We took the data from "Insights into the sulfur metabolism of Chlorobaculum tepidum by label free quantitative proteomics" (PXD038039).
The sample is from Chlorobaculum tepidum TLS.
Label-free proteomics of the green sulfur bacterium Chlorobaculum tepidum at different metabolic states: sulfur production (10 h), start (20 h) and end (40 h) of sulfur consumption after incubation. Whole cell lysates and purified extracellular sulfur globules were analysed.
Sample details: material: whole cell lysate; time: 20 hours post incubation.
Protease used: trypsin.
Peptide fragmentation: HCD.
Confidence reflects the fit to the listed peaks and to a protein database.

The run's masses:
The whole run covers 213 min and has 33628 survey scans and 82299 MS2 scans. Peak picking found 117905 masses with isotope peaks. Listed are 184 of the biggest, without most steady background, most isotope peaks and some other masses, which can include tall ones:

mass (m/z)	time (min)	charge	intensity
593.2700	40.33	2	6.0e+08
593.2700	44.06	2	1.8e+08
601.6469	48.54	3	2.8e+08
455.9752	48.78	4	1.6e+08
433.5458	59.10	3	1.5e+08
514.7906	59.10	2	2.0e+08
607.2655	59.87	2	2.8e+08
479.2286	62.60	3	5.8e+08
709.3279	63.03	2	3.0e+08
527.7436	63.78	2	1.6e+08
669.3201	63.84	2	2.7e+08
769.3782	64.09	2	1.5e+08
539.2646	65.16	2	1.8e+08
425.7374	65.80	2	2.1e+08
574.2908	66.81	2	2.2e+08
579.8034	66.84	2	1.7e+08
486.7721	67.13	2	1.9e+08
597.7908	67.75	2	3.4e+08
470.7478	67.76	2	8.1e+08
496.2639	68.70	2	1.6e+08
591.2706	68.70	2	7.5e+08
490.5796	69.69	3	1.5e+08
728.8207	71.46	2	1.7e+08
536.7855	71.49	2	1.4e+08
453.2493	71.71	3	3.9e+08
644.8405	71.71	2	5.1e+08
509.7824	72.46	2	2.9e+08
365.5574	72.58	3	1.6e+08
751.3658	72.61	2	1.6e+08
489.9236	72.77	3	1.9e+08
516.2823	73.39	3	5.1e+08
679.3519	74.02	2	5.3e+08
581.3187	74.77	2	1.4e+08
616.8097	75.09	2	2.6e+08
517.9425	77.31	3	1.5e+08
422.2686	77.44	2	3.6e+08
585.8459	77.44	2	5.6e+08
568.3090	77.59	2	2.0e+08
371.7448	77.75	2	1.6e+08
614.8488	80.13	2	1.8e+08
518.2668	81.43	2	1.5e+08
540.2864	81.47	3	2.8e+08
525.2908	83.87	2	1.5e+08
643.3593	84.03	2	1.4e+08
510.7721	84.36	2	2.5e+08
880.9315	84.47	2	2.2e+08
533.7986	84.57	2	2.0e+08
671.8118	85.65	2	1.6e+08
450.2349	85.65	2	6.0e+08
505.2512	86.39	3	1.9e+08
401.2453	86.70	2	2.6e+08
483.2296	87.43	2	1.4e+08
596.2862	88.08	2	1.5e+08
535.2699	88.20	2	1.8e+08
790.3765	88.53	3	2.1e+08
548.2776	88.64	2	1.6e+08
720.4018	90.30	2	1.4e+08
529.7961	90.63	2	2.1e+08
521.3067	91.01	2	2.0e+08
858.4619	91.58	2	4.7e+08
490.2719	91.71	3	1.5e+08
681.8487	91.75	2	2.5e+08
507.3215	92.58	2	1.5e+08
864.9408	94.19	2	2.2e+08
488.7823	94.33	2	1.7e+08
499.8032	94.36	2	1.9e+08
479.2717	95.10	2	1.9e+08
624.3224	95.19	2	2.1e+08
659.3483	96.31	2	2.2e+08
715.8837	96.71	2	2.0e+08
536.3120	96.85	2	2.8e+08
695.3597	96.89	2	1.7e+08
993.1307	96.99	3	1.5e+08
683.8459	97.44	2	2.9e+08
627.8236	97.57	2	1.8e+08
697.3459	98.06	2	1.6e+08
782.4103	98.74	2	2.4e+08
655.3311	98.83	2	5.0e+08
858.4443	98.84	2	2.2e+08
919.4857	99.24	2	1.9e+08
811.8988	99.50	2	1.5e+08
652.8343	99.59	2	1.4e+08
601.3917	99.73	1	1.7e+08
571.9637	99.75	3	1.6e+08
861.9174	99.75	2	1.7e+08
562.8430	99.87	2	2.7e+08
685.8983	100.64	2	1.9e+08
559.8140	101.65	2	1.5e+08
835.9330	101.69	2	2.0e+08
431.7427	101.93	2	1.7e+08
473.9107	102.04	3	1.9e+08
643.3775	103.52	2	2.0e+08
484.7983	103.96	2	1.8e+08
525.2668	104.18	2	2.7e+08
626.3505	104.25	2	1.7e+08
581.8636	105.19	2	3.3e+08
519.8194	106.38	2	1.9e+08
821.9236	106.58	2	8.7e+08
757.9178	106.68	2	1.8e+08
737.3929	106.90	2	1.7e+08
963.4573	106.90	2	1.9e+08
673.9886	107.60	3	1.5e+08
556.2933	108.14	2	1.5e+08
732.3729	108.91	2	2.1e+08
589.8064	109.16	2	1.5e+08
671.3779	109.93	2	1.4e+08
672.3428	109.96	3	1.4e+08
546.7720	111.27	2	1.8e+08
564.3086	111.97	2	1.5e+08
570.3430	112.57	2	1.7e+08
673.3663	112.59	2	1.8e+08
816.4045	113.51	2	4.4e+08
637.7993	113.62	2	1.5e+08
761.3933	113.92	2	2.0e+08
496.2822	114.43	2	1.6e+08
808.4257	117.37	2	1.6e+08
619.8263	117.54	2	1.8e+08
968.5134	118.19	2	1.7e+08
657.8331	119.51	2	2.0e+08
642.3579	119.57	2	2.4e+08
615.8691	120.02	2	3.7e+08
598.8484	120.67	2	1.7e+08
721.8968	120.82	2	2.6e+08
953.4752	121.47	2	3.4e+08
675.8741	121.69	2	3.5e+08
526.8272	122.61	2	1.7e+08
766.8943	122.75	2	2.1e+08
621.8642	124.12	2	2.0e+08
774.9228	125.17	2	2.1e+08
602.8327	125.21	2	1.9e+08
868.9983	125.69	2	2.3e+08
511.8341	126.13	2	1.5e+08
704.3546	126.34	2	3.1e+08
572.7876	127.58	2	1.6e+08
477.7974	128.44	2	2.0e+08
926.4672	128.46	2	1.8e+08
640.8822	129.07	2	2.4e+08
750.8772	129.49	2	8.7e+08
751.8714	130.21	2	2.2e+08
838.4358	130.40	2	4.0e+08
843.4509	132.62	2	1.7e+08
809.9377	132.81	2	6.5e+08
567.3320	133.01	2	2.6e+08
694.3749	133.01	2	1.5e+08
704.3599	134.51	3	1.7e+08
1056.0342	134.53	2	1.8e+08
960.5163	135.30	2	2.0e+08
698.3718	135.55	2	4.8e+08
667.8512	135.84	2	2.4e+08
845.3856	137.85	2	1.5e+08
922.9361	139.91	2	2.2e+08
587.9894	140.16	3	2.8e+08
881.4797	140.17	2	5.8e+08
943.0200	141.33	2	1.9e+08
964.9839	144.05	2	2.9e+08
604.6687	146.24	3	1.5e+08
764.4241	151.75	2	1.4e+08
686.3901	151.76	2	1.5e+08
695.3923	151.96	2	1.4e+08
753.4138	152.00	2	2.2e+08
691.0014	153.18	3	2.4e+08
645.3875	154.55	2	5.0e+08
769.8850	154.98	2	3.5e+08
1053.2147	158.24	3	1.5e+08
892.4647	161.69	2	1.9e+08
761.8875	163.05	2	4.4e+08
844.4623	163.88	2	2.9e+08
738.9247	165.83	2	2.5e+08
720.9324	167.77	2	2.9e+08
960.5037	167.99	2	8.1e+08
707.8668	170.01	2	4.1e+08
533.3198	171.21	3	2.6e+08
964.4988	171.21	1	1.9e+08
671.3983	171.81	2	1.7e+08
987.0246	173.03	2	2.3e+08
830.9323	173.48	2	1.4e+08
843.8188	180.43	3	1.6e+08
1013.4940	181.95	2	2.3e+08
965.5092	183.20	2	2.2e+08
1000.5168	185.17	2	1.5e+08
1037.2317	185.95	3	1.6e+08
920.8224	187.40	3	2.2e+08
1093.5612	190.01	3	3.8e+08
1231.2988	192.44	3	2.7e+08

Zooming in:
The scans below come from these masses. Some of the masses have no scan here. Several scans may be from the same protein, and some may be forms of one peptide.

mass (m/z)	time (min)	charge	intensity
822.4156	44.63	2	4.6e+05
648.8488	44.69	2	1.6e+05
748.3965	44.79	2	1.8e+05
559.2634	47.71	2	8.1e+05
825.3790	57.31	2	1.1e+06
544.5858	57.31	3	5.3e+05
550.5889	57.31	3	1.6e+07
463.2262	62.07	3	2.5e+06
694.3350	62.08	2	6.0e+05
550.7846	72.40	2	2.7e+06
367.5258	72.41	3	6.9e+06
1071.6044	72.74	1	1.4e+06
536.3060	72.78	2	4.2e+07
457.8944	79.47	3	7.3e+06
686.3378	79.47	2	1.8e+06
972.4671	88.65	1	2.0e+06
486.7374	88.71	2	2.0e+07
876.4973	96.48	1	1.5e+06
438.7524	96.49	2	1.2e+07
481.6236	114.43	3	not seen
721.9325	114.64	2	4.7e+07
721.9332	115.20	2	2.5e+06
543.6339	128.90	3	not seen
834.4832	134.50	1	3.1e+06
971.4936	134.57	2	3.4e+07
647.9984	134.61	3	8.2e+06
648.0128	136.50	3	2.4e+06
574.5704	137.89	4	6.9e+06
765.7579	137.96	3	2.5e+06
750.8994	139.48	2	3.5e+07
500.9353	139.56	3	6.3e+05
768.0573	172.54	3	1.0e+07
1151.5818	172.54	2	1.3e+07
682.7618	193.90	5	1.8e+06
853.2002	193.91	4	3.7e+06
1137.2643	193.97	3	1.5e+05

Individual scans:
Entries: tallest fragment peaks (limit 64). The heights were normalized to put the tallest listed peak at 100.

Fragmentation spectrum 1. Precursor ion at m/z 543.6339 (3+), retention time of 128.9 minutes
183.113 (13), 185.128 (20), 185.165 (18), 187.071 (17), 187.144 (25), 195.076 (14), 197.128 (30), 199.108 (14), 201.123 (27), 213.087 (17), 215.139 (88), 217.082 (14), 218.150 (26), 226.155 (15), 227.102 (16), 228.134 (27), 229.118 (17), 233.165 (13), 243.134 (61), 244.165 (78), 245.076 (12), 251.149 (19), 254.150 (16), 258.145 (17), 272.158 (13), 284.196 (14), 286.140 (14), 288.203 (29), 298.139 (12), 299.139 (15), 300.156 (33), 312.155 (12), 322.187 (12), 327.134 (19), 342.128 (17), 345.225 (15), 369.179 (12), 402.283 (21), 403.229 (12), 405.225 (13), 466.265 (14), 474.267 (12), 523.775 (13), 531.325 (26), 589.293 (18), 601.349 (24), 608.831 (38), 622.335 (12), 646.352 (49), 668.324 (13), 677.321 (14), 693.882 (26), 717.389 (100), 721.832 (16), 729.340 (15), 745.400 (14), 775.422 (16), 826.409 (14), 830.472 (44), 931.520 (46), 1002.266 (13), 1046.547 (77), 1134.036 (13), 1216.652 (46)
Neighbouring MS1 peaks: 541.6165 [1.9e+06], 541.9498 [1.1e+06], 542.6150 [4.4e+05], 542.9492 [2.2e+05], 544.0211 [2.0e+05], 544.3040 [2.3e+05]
Ranked matches:
1. IEGIGLDTLADEVRK: 99%
Source protein: Glutamate synthase [NADPH] large chain (gltB, Q8KFC6)
Peak annotations:
- int. LA, 185.128
- int. EG, 187.071
- int. LD-CO, 201.123
- a(2), 215.139
- int. DT, 217.082
- int. GIG, 228.134
- int. LD, 229.118
- b(2), 243.134
- int. DE, 245.076
- a(3), 272.158
- int. IGL, 284.196
- int. GLD, 286.140
- b(3), 300.156
- y(3), 402.283
- y(8)(2+), 466.265
- y(9)(2+), 523.775
- y(4), 531.325
- y(11)(2+), 608.831
- y(5), 646.352
- y(13)(2+), 693.882
- y(6), 717.389
- y(7), 830.472
- y(8), 931.520
- y(9), 1046.547
- y(11), 1216.652

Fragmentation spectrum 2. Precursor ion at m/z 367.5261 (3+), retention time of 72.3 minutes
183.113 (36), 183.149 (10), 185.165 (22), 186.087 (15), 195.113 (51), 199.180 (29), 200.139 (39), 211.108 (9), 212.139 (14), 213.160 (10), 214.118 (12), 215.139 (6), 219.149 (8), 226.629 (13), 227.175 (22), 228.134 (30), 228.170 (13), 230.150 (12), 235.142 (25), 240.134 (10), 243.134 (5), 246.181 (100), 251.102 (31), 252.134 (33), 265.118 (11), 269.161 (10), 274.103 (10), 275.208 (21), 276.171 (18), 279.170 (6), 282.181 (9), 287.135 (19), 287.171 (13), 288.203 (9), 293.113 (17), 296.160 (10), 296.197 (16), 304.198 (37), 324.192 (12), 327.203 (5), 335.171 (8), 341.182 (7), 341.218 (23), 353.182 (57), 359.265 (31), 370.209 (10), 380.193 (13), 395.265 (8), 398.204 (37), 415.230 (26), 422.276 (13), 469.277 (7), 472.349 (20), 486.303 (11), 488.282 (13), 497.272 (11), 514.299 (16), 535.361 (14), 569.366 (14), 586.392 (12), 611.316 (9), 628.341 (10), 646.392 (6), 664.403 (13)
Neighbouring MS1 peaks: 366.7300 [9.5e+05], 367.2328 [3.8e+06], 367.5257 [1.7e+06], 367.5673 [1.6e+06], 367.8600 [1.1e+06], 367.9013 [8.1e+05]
Ranked matches:
1. TGDYELFKK: 90%
Source protein: Glutamate synthase [NADPH] large chain (gltB, Q8KFC6)
Peak annotations:
- b(3), 274.103
- y(2), 275.208
- y(5)-NH3(2+), 324.192
- y(3), 422.276
- y(4), 535.361
- y(5)-H2O, 646.392
- y(5), 664.403

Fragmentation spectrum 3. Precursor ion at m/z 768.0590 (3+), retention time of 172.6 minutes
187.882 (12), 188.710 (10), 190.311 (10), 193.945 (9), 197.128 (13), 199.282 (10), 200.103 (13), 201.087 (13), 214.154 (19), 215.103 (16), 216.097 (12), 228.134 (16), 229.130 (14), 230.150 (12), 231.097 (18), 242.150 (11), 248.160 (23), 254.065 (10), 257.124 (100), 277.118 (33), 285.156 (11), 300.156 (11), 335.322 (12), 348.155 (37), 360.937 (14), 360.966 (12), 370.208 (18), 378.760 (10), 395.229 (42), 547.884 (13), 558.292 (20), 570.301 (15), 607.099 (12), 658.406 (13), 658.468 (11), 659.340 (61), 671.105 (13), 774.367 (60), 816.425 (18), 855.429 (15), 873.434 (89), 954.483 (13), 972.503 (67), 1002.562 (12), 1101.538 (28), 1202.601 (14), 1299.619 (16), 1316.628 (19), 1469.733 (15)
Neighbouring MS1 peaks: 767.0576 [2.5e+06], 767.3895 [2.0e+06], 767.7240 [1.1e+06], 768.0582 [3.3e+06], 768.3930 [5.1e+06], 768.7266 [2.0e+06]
Ranked matches:
1. GAQIFEAVGLNTEVVDTYFTK: 99%
Source protein: Glutamate synthase [NADPH] large chain (gltB, Q8KFC6)
Peak annotations:
- int. AQ, 200.103
- int. EA, 201.087
- int. QI-CO, 214.154
- int. VD, 215.103
- int. NT, 216.097
- int. LN, 228.134
- a(3), 229.130
- y(2)-H2O, 230.150
- int. TE, 231.097
- int. QI, 242.150
- y(2), 248.160
- b(3), 257.124
- int. FE, 277.118
- int. GLN, 285.156
- int. EAV, 300.156
- int. FEA, 348.155
- b(4), 370.208
- y(3), 395.229
- y(4), 558.292
- y(5), 659.340
- y(6), 774.367
- b(8), 816.425
- b(9)-H2O, 855.429
- y(8), 972.503
- y(9), 1101.538
- y(10), 1202.601
- y(11)-NH3, 1299.619
- y(11), 1316.628

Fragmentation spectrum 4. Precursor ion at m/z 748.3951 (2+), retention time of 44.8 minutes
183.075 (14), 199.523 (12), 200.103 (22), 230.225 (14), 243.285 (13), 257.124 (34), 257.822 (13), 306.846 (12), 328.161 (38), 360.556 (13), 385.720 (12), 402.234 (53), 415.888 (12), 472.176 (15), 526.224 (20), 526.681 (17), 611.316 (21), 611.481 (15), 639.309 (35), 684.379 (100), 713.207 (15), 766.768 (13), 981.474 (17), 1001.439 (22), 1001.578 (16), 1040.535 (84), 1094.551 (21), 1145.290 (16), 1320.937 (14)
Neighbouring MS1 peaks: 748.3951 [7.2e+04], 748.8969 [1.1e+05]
Ranked matches:
1. AQGAKPGEGGQLPGTK: 90%
Source protein: Glutamate synthase [NADPH] large chain (gltB, Q8KFC6)
Peak annotations:
- b(2)-NH3, 183.075
- b(2), 200.103
- b(3), 257.124
- b(4), 328.161
- y(4), 402.234
- int. PGEGGQ, 526.224
- b(11), 981.474
- y(11), 1040.535
- b(12), 1094.551

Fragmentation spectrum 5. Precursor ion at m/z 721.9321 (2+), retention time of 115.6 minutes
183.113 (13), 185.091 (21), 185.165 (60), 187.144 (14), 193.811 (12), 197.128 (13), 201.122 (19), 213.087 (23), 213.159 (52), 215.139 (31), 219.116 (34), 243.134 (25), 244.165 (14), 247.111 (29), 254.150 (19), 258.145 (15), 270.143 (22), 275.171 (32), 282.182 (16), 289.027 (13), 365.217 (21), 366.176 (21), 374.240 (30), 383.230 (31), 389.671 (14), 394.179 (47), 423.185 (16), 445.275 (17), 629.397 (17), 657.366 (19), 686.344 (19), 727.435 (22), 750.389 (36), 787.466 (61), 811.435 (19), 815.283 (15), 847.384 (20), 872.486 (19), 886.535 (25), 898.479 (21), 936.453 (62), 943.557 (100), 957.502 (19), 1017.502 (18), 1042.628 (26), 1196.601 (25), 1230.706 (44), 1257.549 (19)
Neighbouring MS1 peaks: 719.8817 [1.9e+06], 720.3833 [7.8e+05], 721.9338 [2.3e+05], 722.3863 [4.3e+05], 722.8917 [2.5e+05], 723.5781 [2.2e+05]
Ranked matches:
1. LVSTVGVGTIAAGVAK: 98%
Source protein: Glutamate synthase [NADPH] large chain (gltB, Q8KFC6)
Peak annotations:
- a(2), 185.165
- y(2)-NH3, 201.122
- b(2), 213.159
- int. TVG, 258.145
- b(3)-H2O, 282.182
- y(4), 374.240
- b(4)-H2O, 383.230
- y(5), 445.275
- y(7), 629.397
- y(9), 787.466
- y(10), 886.535
- y(11), 943.557
- y(12), 1042.628
- y(14), 1230.706

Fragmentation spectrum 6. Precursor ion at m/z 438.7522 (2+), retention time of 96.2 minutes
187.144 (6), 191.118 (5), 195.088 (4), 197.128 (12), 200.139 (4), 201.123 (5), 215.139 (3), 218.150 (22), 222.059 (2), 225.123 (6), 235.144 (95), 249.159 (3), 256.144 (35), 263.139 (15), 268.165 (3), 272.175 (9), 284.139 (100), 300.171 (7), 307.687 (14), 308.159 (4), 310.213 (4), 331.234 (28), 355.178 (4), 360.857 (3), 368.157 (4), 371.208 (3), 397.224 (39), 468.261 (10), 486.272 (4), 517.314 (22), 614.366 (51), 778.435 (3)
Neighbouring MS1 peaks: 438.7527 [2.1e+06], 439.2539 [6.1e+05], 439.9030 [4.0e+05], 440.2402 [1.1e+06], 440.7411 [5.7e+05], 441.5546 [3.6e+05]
Ranked matches:
1. VYPWIAK: 99%
Source protein: Glutamate synthase [NADPH] large chain (gltB, Q8KFC6)
Peak annotations:
- y(2)-H2O, 200.139
- y(2)-NH3, 201.123
- y(2), 218.150
- a(2), 235.144
- int. PW-CO, 256.144
- b(2), 263.139
- int. WI-CO, 272.175
- int. PW, 284.139
- int. WI, 300.171
- y(5)(2+), 307.687
- y(3), 331.234
- int. WIA, 371.208
- int. PWI, 397.224
- int. PWIA, 468.261
- y(4), 517.314
- y(5), 614.366

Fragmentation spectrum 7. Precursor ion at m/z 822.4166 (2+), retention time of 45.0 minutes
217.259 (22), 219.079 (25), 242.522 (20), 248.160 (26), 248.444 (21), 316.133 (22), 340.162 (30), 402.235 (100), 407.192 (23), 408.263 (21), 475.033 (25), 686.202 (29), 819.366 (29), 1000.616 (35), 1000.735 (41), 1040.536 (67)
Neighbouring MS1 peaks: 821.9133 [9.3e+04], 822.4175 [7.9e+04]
Ranked matches:
1. M(+15.99)AQGAKPGEGGQLPGTK selected as M+1: 90%
Source protein: Glutamate synthase [NADPH] large chain (gltB, Q8KFC6)
Peak annotations:
- b(2), 219.079
- y(2), 248.160
- b(4)-CH4SO, 340.162
- y(4), 402.235
- y(11), 1040.536

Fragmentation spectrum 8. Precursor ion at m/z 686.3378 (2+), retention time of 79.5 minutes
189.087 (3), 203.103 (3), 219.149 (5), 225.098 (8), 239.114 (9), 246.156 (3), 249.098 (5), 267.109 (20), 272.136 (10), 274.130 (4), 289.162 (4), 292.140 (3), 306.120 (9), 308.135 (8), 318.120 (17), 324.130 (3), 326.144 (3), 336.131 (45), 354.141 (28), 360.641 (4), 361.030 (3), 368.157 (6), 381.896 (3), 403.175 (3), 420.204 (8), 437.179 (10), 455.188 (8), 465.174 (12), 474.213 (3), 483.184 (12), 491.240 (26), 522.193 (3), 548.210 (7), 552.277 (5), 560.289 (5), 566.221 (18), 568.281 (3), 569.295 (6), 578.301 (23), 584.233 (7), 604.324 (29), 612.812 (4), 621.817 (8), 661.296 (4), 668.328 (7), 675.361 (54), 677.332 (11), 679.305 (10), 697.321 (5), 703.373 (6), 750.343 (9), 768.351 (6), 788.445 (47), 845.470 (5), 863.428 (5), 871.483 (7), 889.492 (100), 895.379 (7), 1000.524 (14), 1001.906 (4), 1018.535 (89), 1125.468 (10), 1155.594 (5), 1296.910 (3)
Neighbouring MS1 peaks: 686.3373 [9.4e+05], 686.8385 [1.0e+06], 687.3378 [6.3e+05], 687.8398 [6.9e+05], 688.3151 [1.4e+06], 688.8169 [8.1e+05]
Ranked matches:
1. ESHETLAIAMNR: 99%
Source protein: Glutamate synthase [NADPH] large chain (gltB, Q8KFC6)
Peak annotations:
- a(2), 189.087
- int. SH, 225.098
- int. HE-CO, 239.114
- int. HE-H2O, 249.098
- int. HE, 267.109
- y(2)-NH3, 272.136
- y(2), 289.162
- a(3), 326.144
- b(3)-H2O, 336.131
- b(3), 354.141
- int. HET, 368.157
- y(3)-NH3, 403.175
- y(3), 420.204
- a(4), 455.188
- b(4)-H2O, 465.174
- y(4)-NH3, 474.213
- b(4), 483.184
- y(4), 491.240
- b(5)-H2O, 566.221
- y(10)-H2O(2+), 569.295
- y(10)(2+), 578.301
- b(5), 584.233
- y(5), 604.324
- y(11)-H2O(2+), 612.812
- y(11)(2+), 621.817
- y(6), 675.361
- parent-H2O(2+), 677.332
- b(6)-H2O, 679.305
- b(6), 697.321
- b(7)-H2O, 750.343
- b(7), 768.351
- y(7), 788.445
- b(8)-H2O, 863.428
- y(8)-H2O, 871.483
- y(8), 889.492
- y(9)-H2O, 1000.524
- y(9), 1018.535
- y(10), 1155.594

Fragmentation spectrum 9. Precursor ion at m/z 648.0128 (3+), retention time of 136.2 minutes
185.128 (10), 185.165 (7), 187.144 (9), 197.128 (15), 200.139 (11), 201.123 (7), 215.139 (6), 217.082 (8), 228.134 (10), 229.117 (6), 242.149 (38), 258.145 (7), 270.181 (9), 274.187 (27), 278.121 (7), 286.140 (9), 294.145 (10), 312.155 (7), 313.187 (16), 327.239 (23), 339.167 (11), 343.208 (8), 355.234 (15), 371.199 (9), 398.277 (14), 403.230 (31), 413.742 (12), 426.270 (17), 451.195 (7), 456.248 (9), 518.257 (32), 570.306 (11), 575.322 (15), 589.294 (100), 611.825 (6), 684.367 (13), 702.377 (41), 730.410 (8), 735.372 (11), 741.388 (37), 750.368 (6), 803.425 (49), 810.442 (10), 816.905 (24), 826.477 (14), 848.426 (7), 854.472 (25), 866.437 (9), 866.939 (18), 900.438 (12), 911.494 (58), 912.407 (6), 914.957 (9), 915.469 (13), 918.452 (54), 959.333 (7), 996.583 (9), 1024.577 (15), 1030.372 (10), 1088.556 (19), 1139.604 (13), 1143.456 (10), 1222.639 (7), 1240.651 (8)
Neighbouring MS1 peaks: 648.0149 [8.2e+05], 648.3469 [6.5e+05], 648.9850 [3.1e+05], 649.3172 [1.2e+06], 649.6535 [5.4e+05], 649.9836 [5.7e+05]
Ranked matches:
1. TPSRIEGIGLDTLADEVR: 99%
Source protein: Glutamate synthase [NADPH] large chain (gltB, Q8KFC6)
Peak annotations:
- int. LA, 185.128
- int. TL-CO, 187.144
- int. TL-H2O, 197.128
- int. LD-CO, 201.123
- int. TL, 215.139
- int. DT, 217.082
- int. GIG, 228.134
- int. LD, 229.117
- a(3), 258.145
- y(2), 274.187
- b(3), 286.140
- b(7)(2+), 371.199
- y(3), 403.230
- b(9)(2+), 456.248
- y(4), 518.257
- b(11)(2+), 570.306
- y(5), 589.294
- b(12)-H2O(2+), 611.825
- b(6), 684.367
- y(6), 702.377
- b(7), 741.388
- y(7), 803.425
- a(8), 826.477
- b(8), 854.472
- y(8)-H2O, 900.438
- b(9), 911.494
- y(8), 918.452
- a(10), 996.583
- b(10), 1024.577
- y(10), 1088.556
- b(11), 1139.604
- b(12)-H2O, 1222.639
- b(12), 1240.651

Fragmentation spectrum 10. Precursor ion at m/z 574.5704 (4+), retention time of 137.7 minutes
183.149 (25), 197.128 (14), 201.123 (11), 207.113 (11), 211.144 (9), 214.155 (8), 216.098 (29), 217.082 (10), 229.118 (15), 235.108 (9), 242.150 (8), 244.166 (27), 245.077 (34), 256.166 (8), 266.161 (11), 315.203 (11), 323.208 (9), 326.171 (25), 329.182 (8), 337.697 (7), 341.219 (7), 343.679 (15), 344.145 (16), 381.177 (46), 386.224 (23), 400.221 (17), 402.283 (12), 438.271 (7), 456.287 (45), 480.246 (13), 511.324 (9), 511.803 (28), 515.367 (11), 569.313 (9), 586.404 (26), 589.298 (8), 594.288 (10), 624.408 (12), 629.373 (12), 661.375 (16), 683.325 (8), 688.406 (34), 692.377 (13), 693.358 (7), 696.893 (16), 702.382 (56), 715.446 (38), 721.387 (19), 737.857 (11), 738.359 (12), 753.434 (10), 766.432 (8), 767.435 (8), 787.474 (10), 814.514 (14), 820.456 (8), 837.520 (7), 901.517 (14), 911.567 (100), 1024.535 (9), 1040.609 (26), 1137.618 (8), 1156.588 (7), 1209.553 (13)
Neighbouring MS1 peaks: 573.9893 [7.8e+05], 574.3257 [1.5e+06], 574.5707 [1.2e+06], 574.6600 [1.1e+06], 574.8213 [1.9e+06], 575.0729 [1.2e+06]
Ranked matches:
1. FSEKPIPIDEVEPVEAIVKR: 99%
Source protein: Glutamate synthase [NADPH] large chain (gltB, Q8KFC6)
Peak annotations:
- a(2), 207.113
- b(2), 235.108
- int. PID, 326.171
- int. DEV, 344.145
- b(7)(2+), 400.221
- y(3), 402.283
- y(8)(2+), 456.287
- y(9)-H2O(2+), 511.803
- y(4), 515.367
- y(5), 586.404
- b(5), 589.298
- int. PIDEVE, 683.325
- y(12)(2+), 692.377
- b(6), 702.382
- y(6), 715.446
- y(7), 814.514
- y(8), 911.567
- y(9), 1040.609
- b(10), 1156.588

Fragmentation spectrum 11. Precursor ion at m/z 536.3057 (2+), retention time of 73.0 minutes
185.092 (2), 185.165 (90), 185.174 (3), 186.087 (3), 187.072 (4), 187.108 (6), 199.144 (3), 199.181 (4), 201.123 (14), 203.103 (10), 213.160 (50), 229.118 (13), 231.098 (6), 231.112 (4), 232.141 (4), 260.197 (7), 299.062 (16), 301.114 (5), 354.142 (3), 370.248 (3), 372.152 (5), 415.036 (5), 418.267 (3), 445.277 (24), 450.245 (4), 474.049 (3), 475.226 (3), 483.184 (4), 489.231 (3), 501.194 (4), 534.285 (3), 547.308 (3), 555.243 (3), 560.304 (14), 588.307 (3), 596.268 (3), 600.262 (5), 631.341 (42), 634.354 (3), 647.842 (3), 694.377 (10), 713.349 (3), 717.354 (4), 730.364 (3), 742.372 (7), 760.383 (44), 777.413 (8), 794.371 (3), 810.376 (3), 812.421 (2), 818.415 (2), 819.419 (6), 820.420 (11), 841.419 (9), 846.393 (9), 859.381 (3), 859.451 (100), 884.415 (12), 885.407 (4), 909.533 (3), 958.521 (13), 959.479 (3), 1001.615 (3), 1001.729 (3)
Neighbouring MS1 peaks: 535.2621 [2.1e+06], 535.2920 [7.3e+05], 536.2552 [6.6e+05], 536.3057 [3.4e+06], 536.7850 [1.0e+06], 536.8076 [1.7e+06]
Ranked matches:
1. IVVEADGQLK: 99%
Source protein: Glutamate synthase [NADPH] large chain (gltB, Q8KFC6)
Peak annotations:
- a(2), 185.165
- int. GQ, 186.087
- int. AD, 187.072
- int. VV, 199.144
- int. VE-CO, 201.123
- b(2), 213.160
- int. VE, 229.118
- y(2), 260.197
- int. DGQ, 301.114
- y(3)-H2O, 370.248
- int. ADGQ, 372.152
- y(4), 445.277
- y(5), 560.304
- y(6), 631.341
- y(7)-H2O, 742.372
- y(7), 760.383
- b(8), 812.421
- y(8), 859.451
- y(9), 958.521
Probably mixed in: ILEEIQDGR (2+, m/z 536.78): y(2) 232.141, y(4) 475.226, y(5) 588.307, y(6) 717.354, y(7) 846.393, y(8) 959.479

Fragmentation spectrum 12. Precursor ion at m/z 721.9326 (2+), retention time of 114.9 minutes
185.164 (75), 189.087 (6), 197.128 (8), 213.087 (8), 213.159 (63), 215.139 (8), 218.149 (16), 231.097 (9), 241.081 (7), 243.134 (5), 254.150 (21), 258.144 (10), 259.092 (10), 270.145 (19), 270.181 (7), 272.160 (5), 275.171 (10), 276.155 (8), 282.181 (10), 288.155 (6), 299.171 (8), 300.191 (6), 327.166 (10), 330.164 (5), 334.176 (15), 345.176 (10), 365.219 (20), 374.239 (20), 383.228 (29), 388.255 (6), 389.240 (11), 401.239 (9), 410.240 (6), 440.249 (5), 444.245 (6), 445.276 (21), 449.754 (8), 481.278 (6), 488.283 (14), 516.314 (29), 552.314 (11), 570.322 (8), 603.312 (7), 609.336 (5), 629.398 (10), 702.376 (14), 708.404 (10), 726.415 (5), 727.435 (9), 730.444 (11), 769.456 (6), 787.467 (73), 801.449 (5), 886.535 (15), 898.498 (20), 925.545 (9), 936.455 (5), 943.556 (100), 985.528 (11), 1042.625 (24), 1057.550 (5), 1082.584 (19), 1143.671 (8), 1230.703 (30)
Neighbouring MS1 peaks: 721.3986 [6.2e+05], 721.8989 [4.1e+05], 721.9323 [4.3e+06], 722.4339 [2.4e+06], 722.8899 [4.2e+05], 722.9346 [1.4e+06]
Same precursor as scan 5. Shared peaks include that scan's y(4), y(5), y(7), y(9), y(10), y(11), y(12) and y(14).
Ranked matches:
1. LVSTVGVGTIAAGVAK: 99%
Source protein: Glutamate synthase [NADPH] large chain (gltB, Q8KFC6)
Peak annotations:
- a(2), 185.164
- int. ST, 189.087
- int. TI-H2O, 197.128
- b(2), 213.159
- int. TI, 215.139
- y(2), 218.149
- int. GTI-H2O, 254.150
- int. TVG, 258.144
- int. VST-H2O, 270.145
- int. GTI, 272.160
- b(3)-H2O, 282.181
- int. VST, 288.155
- int. AAGV, 299.171
- b(3), 300.191
- int. STVG, 345.176
- y(4), 374.239
- b(4)-H2O, 383.228
- b(4), 401.239
- y(5), 445.276
- y(6), 516.314
- y(7), 629.398
- y(8), 730.444
- y(9)-H2O, 769.456
- y(9), 787.467
- y(10), 886.535
- y(11)-H2O, 925.545
- y(11), 943.556
- y(12), 1042.625
- y(13), 1143.671
- y(14), 1230.703

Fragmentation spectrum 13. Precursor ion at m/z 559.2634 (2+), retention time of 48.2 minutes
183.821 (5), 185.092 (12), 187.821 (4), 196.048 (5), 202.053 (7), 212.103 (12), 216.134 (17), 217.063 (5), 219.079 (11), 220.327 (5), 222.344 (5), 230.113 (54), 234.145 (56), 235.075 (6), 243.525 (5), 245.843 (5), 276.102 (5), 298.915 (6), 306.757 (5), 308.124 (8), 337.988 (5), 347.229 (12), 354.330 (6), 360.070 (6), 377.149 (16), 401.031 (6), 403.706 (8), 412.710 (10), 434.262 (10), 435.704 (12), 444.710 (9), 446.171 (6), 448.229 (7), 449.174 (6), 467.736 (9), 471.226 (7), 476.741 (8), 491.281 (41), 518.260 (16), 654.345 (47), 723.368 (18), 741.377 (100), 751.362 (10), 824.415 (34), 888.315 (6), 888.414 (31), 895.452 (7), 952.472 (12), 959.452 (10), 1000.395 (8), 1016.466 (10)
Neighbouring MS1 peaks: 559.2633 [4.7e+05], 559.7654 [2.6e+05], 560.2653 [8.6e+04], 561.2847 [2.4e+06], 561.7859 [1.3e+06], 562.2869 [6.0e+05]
Ranked matches:
1. TGAM(+15.99)SYGSISK: 99%
Source protein: Glutamate synthase [NADPH] large chain (gltB, Q8KFC6)
Peak annotations:
- b(3)-H2O, 212.103
- y(2)-H2O, 216.134
- int. M(+15.99)S-H2O, 217.063
- int. AM(+15.99), 219.079
- b(3), 230.113
- y(2), 234.145
- int. M(+15.99)S, 235.075
- int. GAM(+15.99), 276.102
- int. SYG, 308.124
- y(3), 347.229
- b(4), 377.149
- y(8)-CH4SO(2+), 412.710
- y(4), 434.262
- y(8)-H2O(2+), 435.704
- y(8)(2+), 444.710
- b(5)-H2O, 446.171
- y(9)-H2O(2+), 471.226
- y(5), 491.281
- y(6), 654.345
- y(7)-H2O, 723.368
- y(7), 741.377
- y(8)-CH4SO, 824.415
- y(8), 888.414
- y(9)-CH4SO, 895.452
- y(10)-CH4SO, 952.472
- y(9), 959.452
- y(10), 1016.466

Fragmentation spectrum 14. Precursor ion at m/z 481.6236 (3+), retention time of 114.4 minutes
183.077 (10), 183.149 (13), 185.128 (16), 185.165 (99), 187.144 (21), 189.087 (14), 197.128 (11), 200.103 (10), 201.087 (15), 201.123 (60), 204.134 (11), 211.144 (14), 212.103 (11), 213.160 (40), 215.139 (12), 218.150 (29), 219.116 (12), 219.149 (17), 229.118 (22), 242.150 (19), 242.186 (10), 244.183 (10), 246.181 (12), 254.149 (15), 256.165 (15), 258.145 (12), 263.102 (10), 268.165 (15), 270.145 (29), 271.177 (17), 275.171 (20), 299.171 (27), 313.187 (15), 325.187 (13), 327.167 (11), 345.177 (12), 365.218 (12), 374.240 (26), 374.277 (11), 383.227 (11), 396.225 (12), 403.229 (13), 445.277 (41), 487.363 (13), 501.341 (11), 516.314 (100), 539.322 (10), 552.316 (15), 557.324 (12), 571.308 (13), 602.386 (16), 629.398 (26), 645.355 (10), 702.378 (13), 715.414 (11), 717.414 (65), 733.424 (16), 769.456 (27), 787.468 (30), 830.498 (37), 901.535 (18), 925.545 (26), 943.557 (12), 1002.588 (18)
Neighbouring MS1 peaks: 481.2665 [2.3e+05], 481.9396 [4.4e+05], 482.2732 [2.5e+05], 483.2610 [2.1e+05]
The same neutral mass as scan 5, in a different charge state. Shared peaks include scan 5's b(2), y(4), y(5), y(7), y(9) and y(11).
Ranked matches:
1. LVSTVGVGTIAAGVAK: 99%
Source protein: Glutamate synthase [NADPH] large chain (gltB, Q8KFC6)
Peak annotations:
- int. IA, 185.128
- a(2), 185.165
- int. TI-CO, 187.144
- int. ST, 189.087
- int. TI-H2O, 197.128
- int. AAG, 200.103
- y(2)-NH3, 201.123
- b(2), 213.160
- int. TI, 215.139
- y(2), 218.150
- int. VGV, 256.165
- int. TVG, 258.145
- int. AAGV, 299.171
- int. VGVG, 313.187
- int. STVG, 345.177
- y(4), 374.240
- b(4)-H2O, 383.227
- y(5), 445.277
- y(6), 516.314
- b(6)-H2O, 539.322
- b(6), 557.324
- y(7), 629.398
- y(9)-H2O, 769.456
- y(9), 787.468
- y(11)-H2O, 925.545
- y(11), 943.557
Probably mixed in: EALQTAIDDLKVK (3+, m/z 481.94): b(2) 201.087, y(2) 246.181, y(3) 374.277, y(4) 487.363, y(5) 602.386, y(6) 717.414, y(7) 830.498, y(8) 901.535, y(9) 1002.588

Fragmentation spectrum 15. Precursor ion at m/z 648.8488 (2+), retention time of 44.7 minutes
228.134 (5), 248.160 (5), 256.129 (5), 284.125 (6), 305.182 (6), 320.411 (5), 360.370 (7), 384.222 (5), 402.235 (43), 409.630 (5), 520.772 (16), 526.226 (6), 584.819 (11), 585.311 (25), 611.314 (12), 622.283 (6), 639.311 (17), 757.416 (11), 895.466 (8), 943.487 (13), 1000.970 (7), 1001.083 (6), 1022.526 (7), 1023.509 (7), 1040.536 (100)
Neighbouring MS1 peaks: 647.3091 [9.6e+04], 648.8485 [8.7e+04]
Compared with scan 4, the neutral mass is about 199.09 Da lighter. Shared peaks include that scan's y(4) and y(11). Shifted by that mass: scan 4's b(12) to 895.466 (b(10) here).
Ranked matches:
1. GAKPGEGGQLPGTK: 99%
Source protein: Glutamate synthase [NADPH] large chain (gltB, Q8KFC6)
Peak annotations:
- y(2), 248.160
- int. PGT, 256.129
- int. PGE, 284.125
- y(3), 305.182
- y(4)-H2O, 384.222
- y(4), 402.235
- y(11)(2+), 520.772
- int. PGEGGQ, 526.226
- y(12)(2+), 584.819
- y(8), 757.416
- b(10), 895.466
- y(10), 943.487
- y(11)-H2O, 1022.526
- y(11)-NH3, 1023.509
- y(11), 1040.536

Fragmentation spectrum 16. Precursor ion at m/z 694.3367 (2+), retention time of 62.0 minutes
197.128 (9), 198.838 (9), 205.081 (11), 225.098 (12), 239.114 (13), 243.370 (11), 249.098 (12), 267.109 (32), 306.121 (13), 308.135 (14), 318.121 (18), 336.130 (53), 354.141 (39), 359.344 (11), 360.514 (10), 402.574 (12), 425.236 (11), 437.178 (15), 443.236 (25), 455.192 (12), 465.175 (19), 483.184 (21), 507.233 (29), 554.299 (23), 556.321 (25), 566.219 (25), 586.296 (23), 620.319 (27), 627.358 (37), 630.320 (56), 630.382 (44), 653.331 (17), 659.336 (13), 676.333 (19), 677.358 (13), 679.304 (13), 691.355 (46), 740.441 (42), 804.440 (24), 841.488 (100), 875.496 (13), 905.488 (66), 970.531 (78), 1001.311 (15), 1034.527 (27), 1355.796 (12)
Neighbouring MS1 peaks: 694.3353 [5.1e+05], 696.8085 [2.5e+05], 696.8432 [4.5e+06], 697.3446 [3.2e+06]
Compared with scan 8, this peptide measures about 16.00 Da heavier. Shared peaks include scan 8's b(3) and b(4). Moved by the same mass: that scan's y(4) to 507.233, y(5) to 620.319, y(6) to 691.355, y(7) to 804.440, y(8) to 905.488.
Ranked matches:
1. ESHETLAIAM(+15.99)NR: 99%
Source protein: Glutamate synthase [NADPH] large chain (gltB, Q8KFC6)
Peak annotations:
- b(3)-H2O, 336.130
- b(3), 354.141
- y(4)-CH4SO, 443.236
- a(4), 455.192
- b(4)-H2O, 465.175
- b(4), 483.184
- y(4), 507.233
- y(10)-CH4SO(2+), 554.299
- y(5)-CH4SO, 556.321
- b(5)-H2O, 566.219
- y(10)(2+), 586.296
- y(5), 620.319
- y(6)-CH4SO, 627.358
- b(6)-H2O, 679.304
- y(6), 691.355
- y(7)-CH4SO, 740.441
- y(7), 804.440
- y(8)-CH4SO, 841.488
- y(8), 905.488
- y(9)-CH4SO, 970.531
- y(9), 1034.527

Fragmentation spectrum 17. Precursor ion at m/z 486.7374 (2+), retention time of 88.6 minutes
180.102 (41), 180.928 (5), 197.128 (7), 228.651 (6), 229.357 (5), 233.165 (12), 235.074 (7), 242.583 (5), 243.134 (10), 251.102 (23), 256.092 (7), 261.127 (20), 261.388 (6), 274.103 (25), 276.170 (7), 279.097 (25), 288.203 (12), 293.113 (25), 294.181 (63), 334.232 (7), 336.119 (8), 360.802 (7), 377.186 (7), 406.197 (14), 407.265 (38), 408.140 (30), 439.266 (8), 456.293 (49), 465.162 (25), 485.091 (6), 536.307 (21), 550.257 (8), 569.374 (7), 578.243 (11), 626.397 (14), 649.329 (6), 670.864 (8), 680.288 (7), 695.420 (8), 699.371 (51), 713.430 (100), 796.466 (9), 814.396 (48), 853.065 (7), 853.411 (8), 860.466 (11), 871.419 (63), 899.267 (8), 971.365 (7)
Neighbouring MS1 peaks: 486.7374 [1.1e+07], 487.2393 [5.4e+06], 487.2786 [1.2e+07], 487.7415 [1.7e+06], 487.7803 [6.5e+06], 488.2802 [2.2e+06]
Compared with scan 2, the neutral mass is about 128.10 Da lighter. The peaks in common include that scan's b(3). Shifted by that mass: scan 2's y(3) to 294.181 (y(2) here), y(4) to 407.265 (y(3) here), y(5) to 536.307 (y(4) here).
Ranked matches:
1. TGDYELFK: 99%
Source protein: Glutamate synthase [NADPH] large chain (gltB, Q8KFC6)
Peak annotations:
- b(3)-H2O, 256.092
- b(3), 274.103
- y(2)-H2O, 276.170
- y(2), 294.181
- int. GDY, 336.119
- int. YEL, 406.197
- y(3), 407.265
- int. DYE, 408.140
- int. GDYE, 465.162
- y(4), 536.307
- y(5), 699.371
- y(6), 814.396
- y(7)-H2O, 853.411
- y(7), 871.419
Probably mixed in: IM(+15.99)SGIPALR (2+, m/z 487.28): b(2) 261.127, y(2) 288.203, y(4) 456.293, y(5) 569.374, y(6) 626.397, y(7) 713.430, y(8) 860.466

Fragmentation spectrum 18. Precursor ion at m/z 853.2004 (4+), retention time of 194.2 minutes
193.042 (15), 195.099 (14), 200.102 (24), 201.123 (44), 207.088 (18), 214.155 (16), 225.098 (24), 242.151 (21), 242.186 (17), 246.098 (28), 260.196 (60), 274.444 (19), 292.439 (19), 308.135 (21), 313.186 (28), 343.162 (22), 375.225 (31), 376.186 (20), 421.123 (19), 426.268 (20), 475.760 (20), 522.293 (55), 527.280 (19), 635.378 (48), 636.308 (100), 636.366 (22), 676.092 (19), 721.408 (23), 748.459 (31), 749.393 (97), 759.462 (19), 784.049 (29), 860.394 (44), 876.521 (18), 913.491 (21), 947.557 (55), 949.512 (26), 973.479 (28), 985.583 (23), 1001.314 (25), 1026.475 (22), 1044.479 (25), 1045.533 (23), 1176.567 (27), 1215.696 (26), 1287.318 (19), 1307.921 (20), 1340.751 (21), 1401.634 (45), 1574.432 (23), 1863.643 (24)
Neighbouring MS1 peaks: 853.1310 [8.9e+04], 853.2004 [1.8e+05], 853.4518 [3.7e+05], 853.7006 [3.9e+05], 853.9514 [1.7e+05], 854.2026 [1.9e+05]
Ranked matches:
1. HSTPGVGLISPPPHHDIYSIEDLAQLIFDLK: 90%
Source protein: Glutamate synthase [NADPH] large chain (gltB, Q8KFC6)
Peak annotations:
- int. AQ, 200.102
- int. IS, 201.123
- b(2)-H2O, 207.088
- int. QL-CO, 214.155
- b(2), 225.098
- int. QL, 242.151
- y(2)-H2O, 242.186
- y(2), 260.196
- b(3)-H2O, 308.135
- int. LAQ, 313.186
- int. STPG, 343.162
- y(3), 375.225
- int. IFD, 376.186
- int. LAQL, 426.268
- y(4), 522.293
- y(5), 635.378
- b(7), 636.308
- y(6), 748.459
- b(8), 749.393
- b(22)(3+), 784.049
- y(7), 876.521
- y(8), 947.557
- b(10), 949.512

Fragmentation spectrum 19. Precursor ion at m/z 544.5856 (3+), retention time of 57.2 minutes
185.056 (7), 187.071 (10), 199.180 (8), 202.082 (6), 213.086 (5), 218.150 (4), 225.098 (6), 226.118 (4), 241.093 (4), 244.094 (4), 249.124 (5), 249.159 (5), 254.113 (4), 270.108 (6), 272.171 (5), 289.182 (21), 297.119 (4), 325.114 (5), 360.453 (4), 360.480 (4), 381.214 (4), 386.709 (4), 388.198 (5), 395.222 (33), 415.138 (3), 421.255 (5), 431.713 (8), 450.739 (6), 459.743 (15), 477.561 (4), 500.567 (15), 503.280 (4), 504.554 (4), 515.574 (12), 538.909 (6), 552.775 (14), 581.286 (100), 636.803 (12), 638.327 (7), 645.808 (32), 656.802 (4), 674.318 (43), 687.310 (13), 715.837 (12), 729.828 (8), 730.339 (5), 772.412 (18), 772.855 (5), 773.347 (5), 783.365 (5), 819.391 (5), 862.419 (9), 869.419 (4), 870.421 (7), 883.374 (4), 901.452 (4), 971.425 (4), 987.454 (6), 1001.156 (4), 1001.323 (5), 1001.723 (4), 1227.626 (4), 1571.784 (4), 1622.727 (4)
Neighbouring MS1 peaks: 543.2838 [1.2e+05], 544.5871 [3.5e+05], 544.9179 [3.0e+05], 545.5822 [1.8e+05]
Ranked matches:
1. SNT(-18.01)GEGGEEPDRFVR: 90%
Source protein: Glutamate synthase [NADPH] large chain (gltB, Q8KFC6)
Peak annotations:
- b(2)-NH3, 185.056
- int. GE, 187.071
- b(2), 202.082
- int. PD, 213.086
- int. GEG, 244.094
- int. T(-18.01)GE, 270.108
- y(4)(2+), 289.182
- b(4)-NH3, 325.114
- y(6)-NH3(2+), 386.709
- y(6)(2+), 395.222
- y(3), 421.255
- y(7)-H2O(2+), 450.739
- y(7)(2+), 459.743
- y(13)(3+), 477.561
- y(14)(3+), 515.574
- parent-NH3(3+), 538.909
- y(9)(2+), 552.775
- y(10)(2+), 581.286
- y(11)-H2O(2+), 636.803
- y(11)(2+), 645.808
- y(12)(2+), 674.318
- y(13)(2+), 715.837
- y(6)-NH3, 772.412
- y(14)(2+), 772.855
- y(7)-NH3, 901.452

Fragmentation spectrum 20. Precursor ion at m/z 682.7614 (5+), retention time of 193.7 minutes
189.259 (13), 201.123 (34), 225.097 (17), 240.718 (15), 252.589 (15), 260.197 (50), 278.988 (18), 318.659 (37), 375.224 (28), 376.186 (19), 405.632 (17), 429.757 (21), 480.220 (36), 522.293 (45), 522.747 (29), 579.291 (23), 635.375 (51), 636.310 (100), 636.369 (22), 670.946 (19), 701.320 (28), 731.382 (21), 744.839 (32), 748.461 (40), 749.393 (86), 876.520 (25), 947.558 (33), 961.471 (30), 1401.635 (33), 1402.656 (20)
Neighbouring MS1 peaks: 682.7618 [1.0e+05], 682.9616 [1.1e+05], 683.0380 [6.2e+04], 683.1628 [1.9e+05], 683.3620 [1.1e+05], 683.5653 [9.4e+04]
The same neutral mass as scan 18, in a different charge state. Shared peaks include scan 18's b(8), y(2), y(3), y(4), y(5), y(6), y(7) and y(8).
Ranked matches:
1. HSTPGVGLISPPPHHDIYSIEDLAQLIFDLK: 90%
Source protein: Glutamate synthase [NADPH] large chain (gltB, Q8KFC6)
Peak annotations:
- int. IS, 201.123
- b(2), 225.097
- y(2), 260.197
- b(7)(2+), 318.659
- y(3), 375.224
- int. IFD, 376.186
- y(7)-H2O(2+), 429.757
- b(5), 480.220
- y(4), 522.293
- b(6), 579.291
- y(5), 635.375
- b(7), 636.310
- b(8)-H2O, 731.382
- y(6), 748.461
- b(8), 749.393
- y(7), 876.520
- y(8), 947.558

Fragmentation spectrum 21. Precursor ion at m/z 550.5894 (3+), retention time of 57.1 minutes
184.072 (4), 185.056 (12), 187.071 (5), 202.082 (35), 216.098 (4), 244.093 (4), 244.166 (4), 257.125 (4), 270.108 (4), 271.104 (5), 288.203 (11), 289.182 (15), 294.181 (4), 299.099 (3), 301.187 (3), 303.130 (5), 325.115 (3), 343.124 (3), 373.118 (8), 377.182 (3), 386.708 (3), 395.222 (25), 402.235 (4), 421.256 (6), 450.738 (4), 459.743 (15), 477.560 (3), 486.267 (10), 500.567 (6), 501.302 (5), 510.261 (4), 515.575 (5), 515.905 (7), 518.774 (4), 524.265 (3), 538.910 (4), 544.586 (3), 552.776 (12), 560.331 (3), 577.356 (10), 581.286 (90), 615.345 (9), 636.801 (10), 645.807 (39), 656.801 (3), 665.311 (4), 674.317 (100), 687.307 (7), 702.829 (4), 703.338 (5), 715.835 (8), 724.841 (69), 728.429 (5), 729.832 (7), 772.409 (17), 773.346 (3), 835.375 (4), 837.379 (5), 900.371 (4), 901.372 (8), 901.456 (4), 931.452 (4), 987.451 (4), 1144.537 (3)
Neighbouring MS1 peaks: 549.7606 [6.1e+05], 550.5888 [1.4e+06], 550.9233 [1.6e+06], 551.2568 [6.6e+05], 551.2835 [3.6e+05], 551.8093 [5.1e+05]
Relative to scan 19, this peptide measures about 18.01 Da heavier. Recurring here: that scan's y(3), y(4)(2+), y(6)(2+), y(7)(2+), y(9)(2+), y(10)(2+), y(11)(2+) and y(12)(2+). Moved by the same mass, divided by the ion's charge: that scan's y(13)(2+) to 724.841.
Ranked matches:
1. SNTGEGGEEPDRFVR: 99%
Source protein: Glutamate synthase [NADPH] large chain (gltB, Q8KFC6)
Peak annotations:
- b(2)-H2O, 184.072
- b(2)-NH3, 185.056
- int. GE, 187.071
- b(2), 202.082
- int. NT, 216.098
- int. GEG, 244.093
- y(4)(2+), 289.182
- b(3), 303.130
- b(4)-NH3, 343.124
- y(6)-NH3(2+), 386.708
- y(6)(2+), 395.222
- y(3), 421.256
- y(7)-H2O(2+), 450.738
- y(7)(2+), 459.743
- y(8)(2+), 524.265
- parent-H2O(3+), 544.586
- y(9)(2+), 552.776
- y(4)-NH3, 560.331
- y(4), 577.356
- y(10)(2+), 581.286
- y(11)-H2O(2+), 636.801
- y(11)(2+), 645.807
- y(12)-H2O(2+), 665.311
- y(12)(2+), 674.317
- y(13)-H2O(2+), 715.835
- y(13)(2+), 724.841
- y(6)-NH3, 772.409
- y(14)-NH3(2+), 773.346
- y(7)-NH3, 901.456
- y(10)-NH3, 1144.537

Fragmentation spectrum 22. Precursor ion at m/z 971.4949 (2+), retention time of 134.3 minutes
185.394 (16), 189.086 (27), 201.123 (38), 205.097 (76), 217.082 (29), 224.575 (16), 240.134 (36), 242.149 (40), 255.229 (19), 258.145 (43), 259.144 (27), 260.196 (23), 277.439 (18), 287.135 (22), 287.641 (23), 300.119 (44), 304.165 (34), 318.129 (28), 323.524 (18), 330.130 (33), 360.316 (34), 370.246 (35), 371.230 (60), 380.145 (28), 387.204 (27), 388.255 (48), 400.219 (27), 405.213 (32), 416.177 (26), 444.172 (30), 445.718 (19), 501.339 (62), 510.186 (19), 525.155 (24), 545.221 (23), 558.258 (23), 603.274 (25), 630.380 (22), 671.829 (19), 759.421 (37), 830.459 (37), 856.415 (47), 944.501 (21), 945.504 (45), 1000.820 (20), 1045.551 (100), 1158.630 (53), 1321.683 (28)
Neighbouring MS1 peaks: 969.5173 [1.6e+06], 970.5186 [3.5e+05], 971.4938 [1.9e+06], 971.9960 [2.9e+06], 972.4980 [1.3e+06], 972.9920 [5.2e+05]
Ranked matches:
1. FGVTSEYLTNAEEIQIK: 99%
Source protein: Glutamate synthase [NADPH] large chain (gltB, Q8KFC6)
Peak annotations:
- int. TS, 189.086
- int. VT, 201.123
- b(2), 205.097
- int. SE, 217.082
- int. GVT-H2O, 240.134
- int. IQ, 242.149
- int. GVT, 258.145
- y(2), 260.196
- int. TNA, 287.135
- int. TSE-H2O, 300.119
- b(3), 304.165
- int. TSE, 318.129
- int. AEE, 330.130
- y(3)-H2O, 370.246
- y(3)-NH3, 371.230
- int. SEY, 380.145
- b(4)-H2O, 387.204
- y(3), 388.255
- int. LTNA, 400.219
- b(4), 405.213
- int. TNAE, 416.177
- int. NAEE, 444.172
- y(4), 501.339
- b(6)-H2O, 603.274
- y(5), 630.380
- y(6), 759.421
- y(7), 830.459
- y(8), 944.501
- y(9), 1045.551
- y(10), 1158.630

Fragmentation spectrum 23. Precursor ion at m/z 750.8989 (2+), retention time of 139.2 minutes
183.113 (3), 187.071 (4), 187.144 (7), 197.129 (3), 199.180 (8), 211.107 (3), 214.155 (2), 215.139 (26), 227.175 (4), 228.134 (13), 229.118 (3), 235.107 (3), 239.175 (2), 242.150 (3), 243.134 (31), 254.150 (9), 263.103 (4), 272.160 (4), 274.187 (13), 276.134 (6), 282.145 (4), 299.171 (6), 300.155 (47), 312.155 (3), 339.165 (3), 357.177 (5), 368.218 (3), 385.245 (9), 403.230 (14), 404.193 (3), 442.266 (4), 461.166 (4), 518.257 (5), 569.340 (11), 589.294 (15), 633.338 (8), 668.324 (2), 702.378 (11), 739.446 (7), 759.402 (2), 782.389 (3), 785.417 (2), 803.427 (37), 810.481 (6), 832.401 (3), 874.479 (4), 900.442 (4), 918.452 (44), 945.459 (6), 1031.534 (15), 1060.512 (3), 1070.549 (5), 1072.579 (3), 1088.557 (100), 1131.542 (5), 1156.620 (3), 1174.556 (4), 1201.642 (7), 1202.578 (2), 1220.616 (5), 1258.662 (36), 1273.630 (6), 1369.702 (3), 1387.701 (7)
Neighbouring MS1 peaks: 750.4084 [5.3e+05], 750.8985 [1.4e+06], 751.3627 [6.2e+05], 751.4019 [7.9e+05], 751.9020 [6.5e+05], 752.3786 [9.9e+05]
Relative to scan 1, the neutral mass is about 128.10 Da lighter. Shared peaks include scan 1's b(2) and b(3). Shifted by that mass: scan 1's y(3) to 274.187 (y(2) here), y(4) to 403.230 (y(3) here), y(5) to 518.257 (y(4) here), y(6) to 589.294 (y(5) here), y(7) to 702.378 (y(6) here).
Ranked matches:
1. IEGIGLDTLADEVR: 99%
Source protein: Glutamate synthase [NADPH] large chain (gltB, Q8KFC6)
Peak annotations:
- int. EG, 187.071
- a(2), 215.139
- int. GIG, 228.134
- int. LD, 229.118
- b(2), 243.134
- a(3), 272.160
- y(2), 274.187
- b(3)-H2O, 282.145
- b(3), 300.155
- int. EGIG, 357.177
- y(3), 403.230
- y(4), 518.257
- y(5), 589.294
- y(6), 702.378
- y(7)-H2O, 785.417
- y(7), 803.427
- y(8)-H2O, 900.442
- y(8), 918.452
- y(9), 1031.534
- y(10)-H2O, 1070.549
- y(10), 1088.557
- y(11), 1201.642
- y(12), 1258.662
- y(13)-H2O, 1369.702
- y(13), 1387.701

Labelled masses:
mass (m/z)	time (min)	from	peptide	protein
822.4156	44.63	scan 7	M(+15.99)AQGAKPGEGGQLPGTK selected as M+1	gltB
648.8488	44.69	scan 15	GAKPGEGGQLPGTK	gltB
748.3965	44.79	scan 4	AQGAKPGEGGQLPGTK	gltB
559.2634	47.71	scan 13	TGAM(+15.99)SYGSISK	gltB
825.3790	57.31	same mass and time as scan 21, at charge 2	SNTGEGGEEPDRFVR	gltB
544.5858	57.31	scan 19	SNT(-18.01)GEGGEEPDRFVR	gltB
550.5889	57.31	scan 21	SNTGEGGEEPDRFVR	gltB
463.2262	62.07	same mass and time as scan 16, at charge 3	ESHETLAIAM(+15.99)NR	gltB
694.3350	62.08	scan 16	ESHETLAIAM(+15.99)NR	gltB
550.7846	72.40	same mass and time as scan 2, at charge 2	TGDYELFKK	gltB
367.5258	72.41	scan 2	TGDYELFKK	gltB
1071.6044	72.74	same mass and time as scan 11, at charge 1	IVVEADGQLK	gltB
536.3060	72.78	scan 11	IVVEADGQLK	gltB
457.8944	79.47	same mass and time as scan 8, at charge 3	ESHETLAIAMNR	gltB
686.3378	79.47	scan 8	ESHETLAIAMNR	gltB
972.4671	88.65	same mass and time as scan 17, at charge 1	TGDYELFK	gltB
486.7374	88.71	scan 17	TGDYELFK	gltB
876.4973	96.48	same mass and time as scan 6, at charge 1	VYPWIAK	gltB
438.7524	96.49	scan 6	VYPWIAK	gltB
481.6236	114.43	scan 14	LVSTVGVGTIAAGVAK	gltB
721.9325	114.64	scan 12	LVSTVGVGTIAAGVAK	gltB
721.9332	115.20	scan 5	LVSTVGVGTIAAGVAK	gltB
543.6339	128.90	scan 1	IEGIGLDTLADEVRK	gltB
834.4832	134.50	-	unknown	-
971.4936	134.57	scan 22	FGVTSEYLTNAEEIQIK	gltB
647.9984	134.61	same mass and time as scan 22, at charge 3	FGVTSEYLTNAEEIQIK	gltB
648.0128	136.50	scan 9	TPSRIEGIGLDTLADEVR	gltB
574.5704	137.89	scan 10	FSEKPIPIDEVEPVEAIVKR	gltB
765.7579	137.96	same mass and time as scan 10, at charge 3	FSEKPIPIDEVEPVEAIVKR	gltB
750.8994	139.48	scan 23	IEGIGLDTLADEVR	gltB
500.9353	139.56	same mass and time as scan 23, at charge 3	IEGIGLDTLADEVR	gltB
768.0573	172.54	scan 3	GAQIFEAVGLNTEVVDTYFTK	gltB
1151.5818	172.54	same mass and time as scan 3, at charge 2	GAQIFEAVGLNTEVVDTYFTK	gltB
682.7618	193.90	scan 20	HSTPGVGLISPPPHHDIYSIEDLAQLIFDLK	gltB
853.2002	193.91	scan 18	HSTPGVGLISPPPHHDIYSIEDLAQLIFDLK	gltB
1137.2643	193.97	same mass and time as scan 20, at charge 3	HSTPGVGLISPPPHHDIYSIEDLAQLIFDLK	gltB

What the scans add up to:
- Scans 1, 2, 3, 4, 5, 6, 7, 8, 9, 10, 11, 12, 13, 14, 15, 16, 17, 18, 19, 20, 21, 22 and 23: 18 peptides of Glutamate synthase [NADPH] large chain (gltB, Q8KFC6). These scans cover residues 750-789, 837-845, 868-887, 890-912, 917-931, 950-990, 993-1023, 1035-1050 and 1100-1109 of its 1538 residues.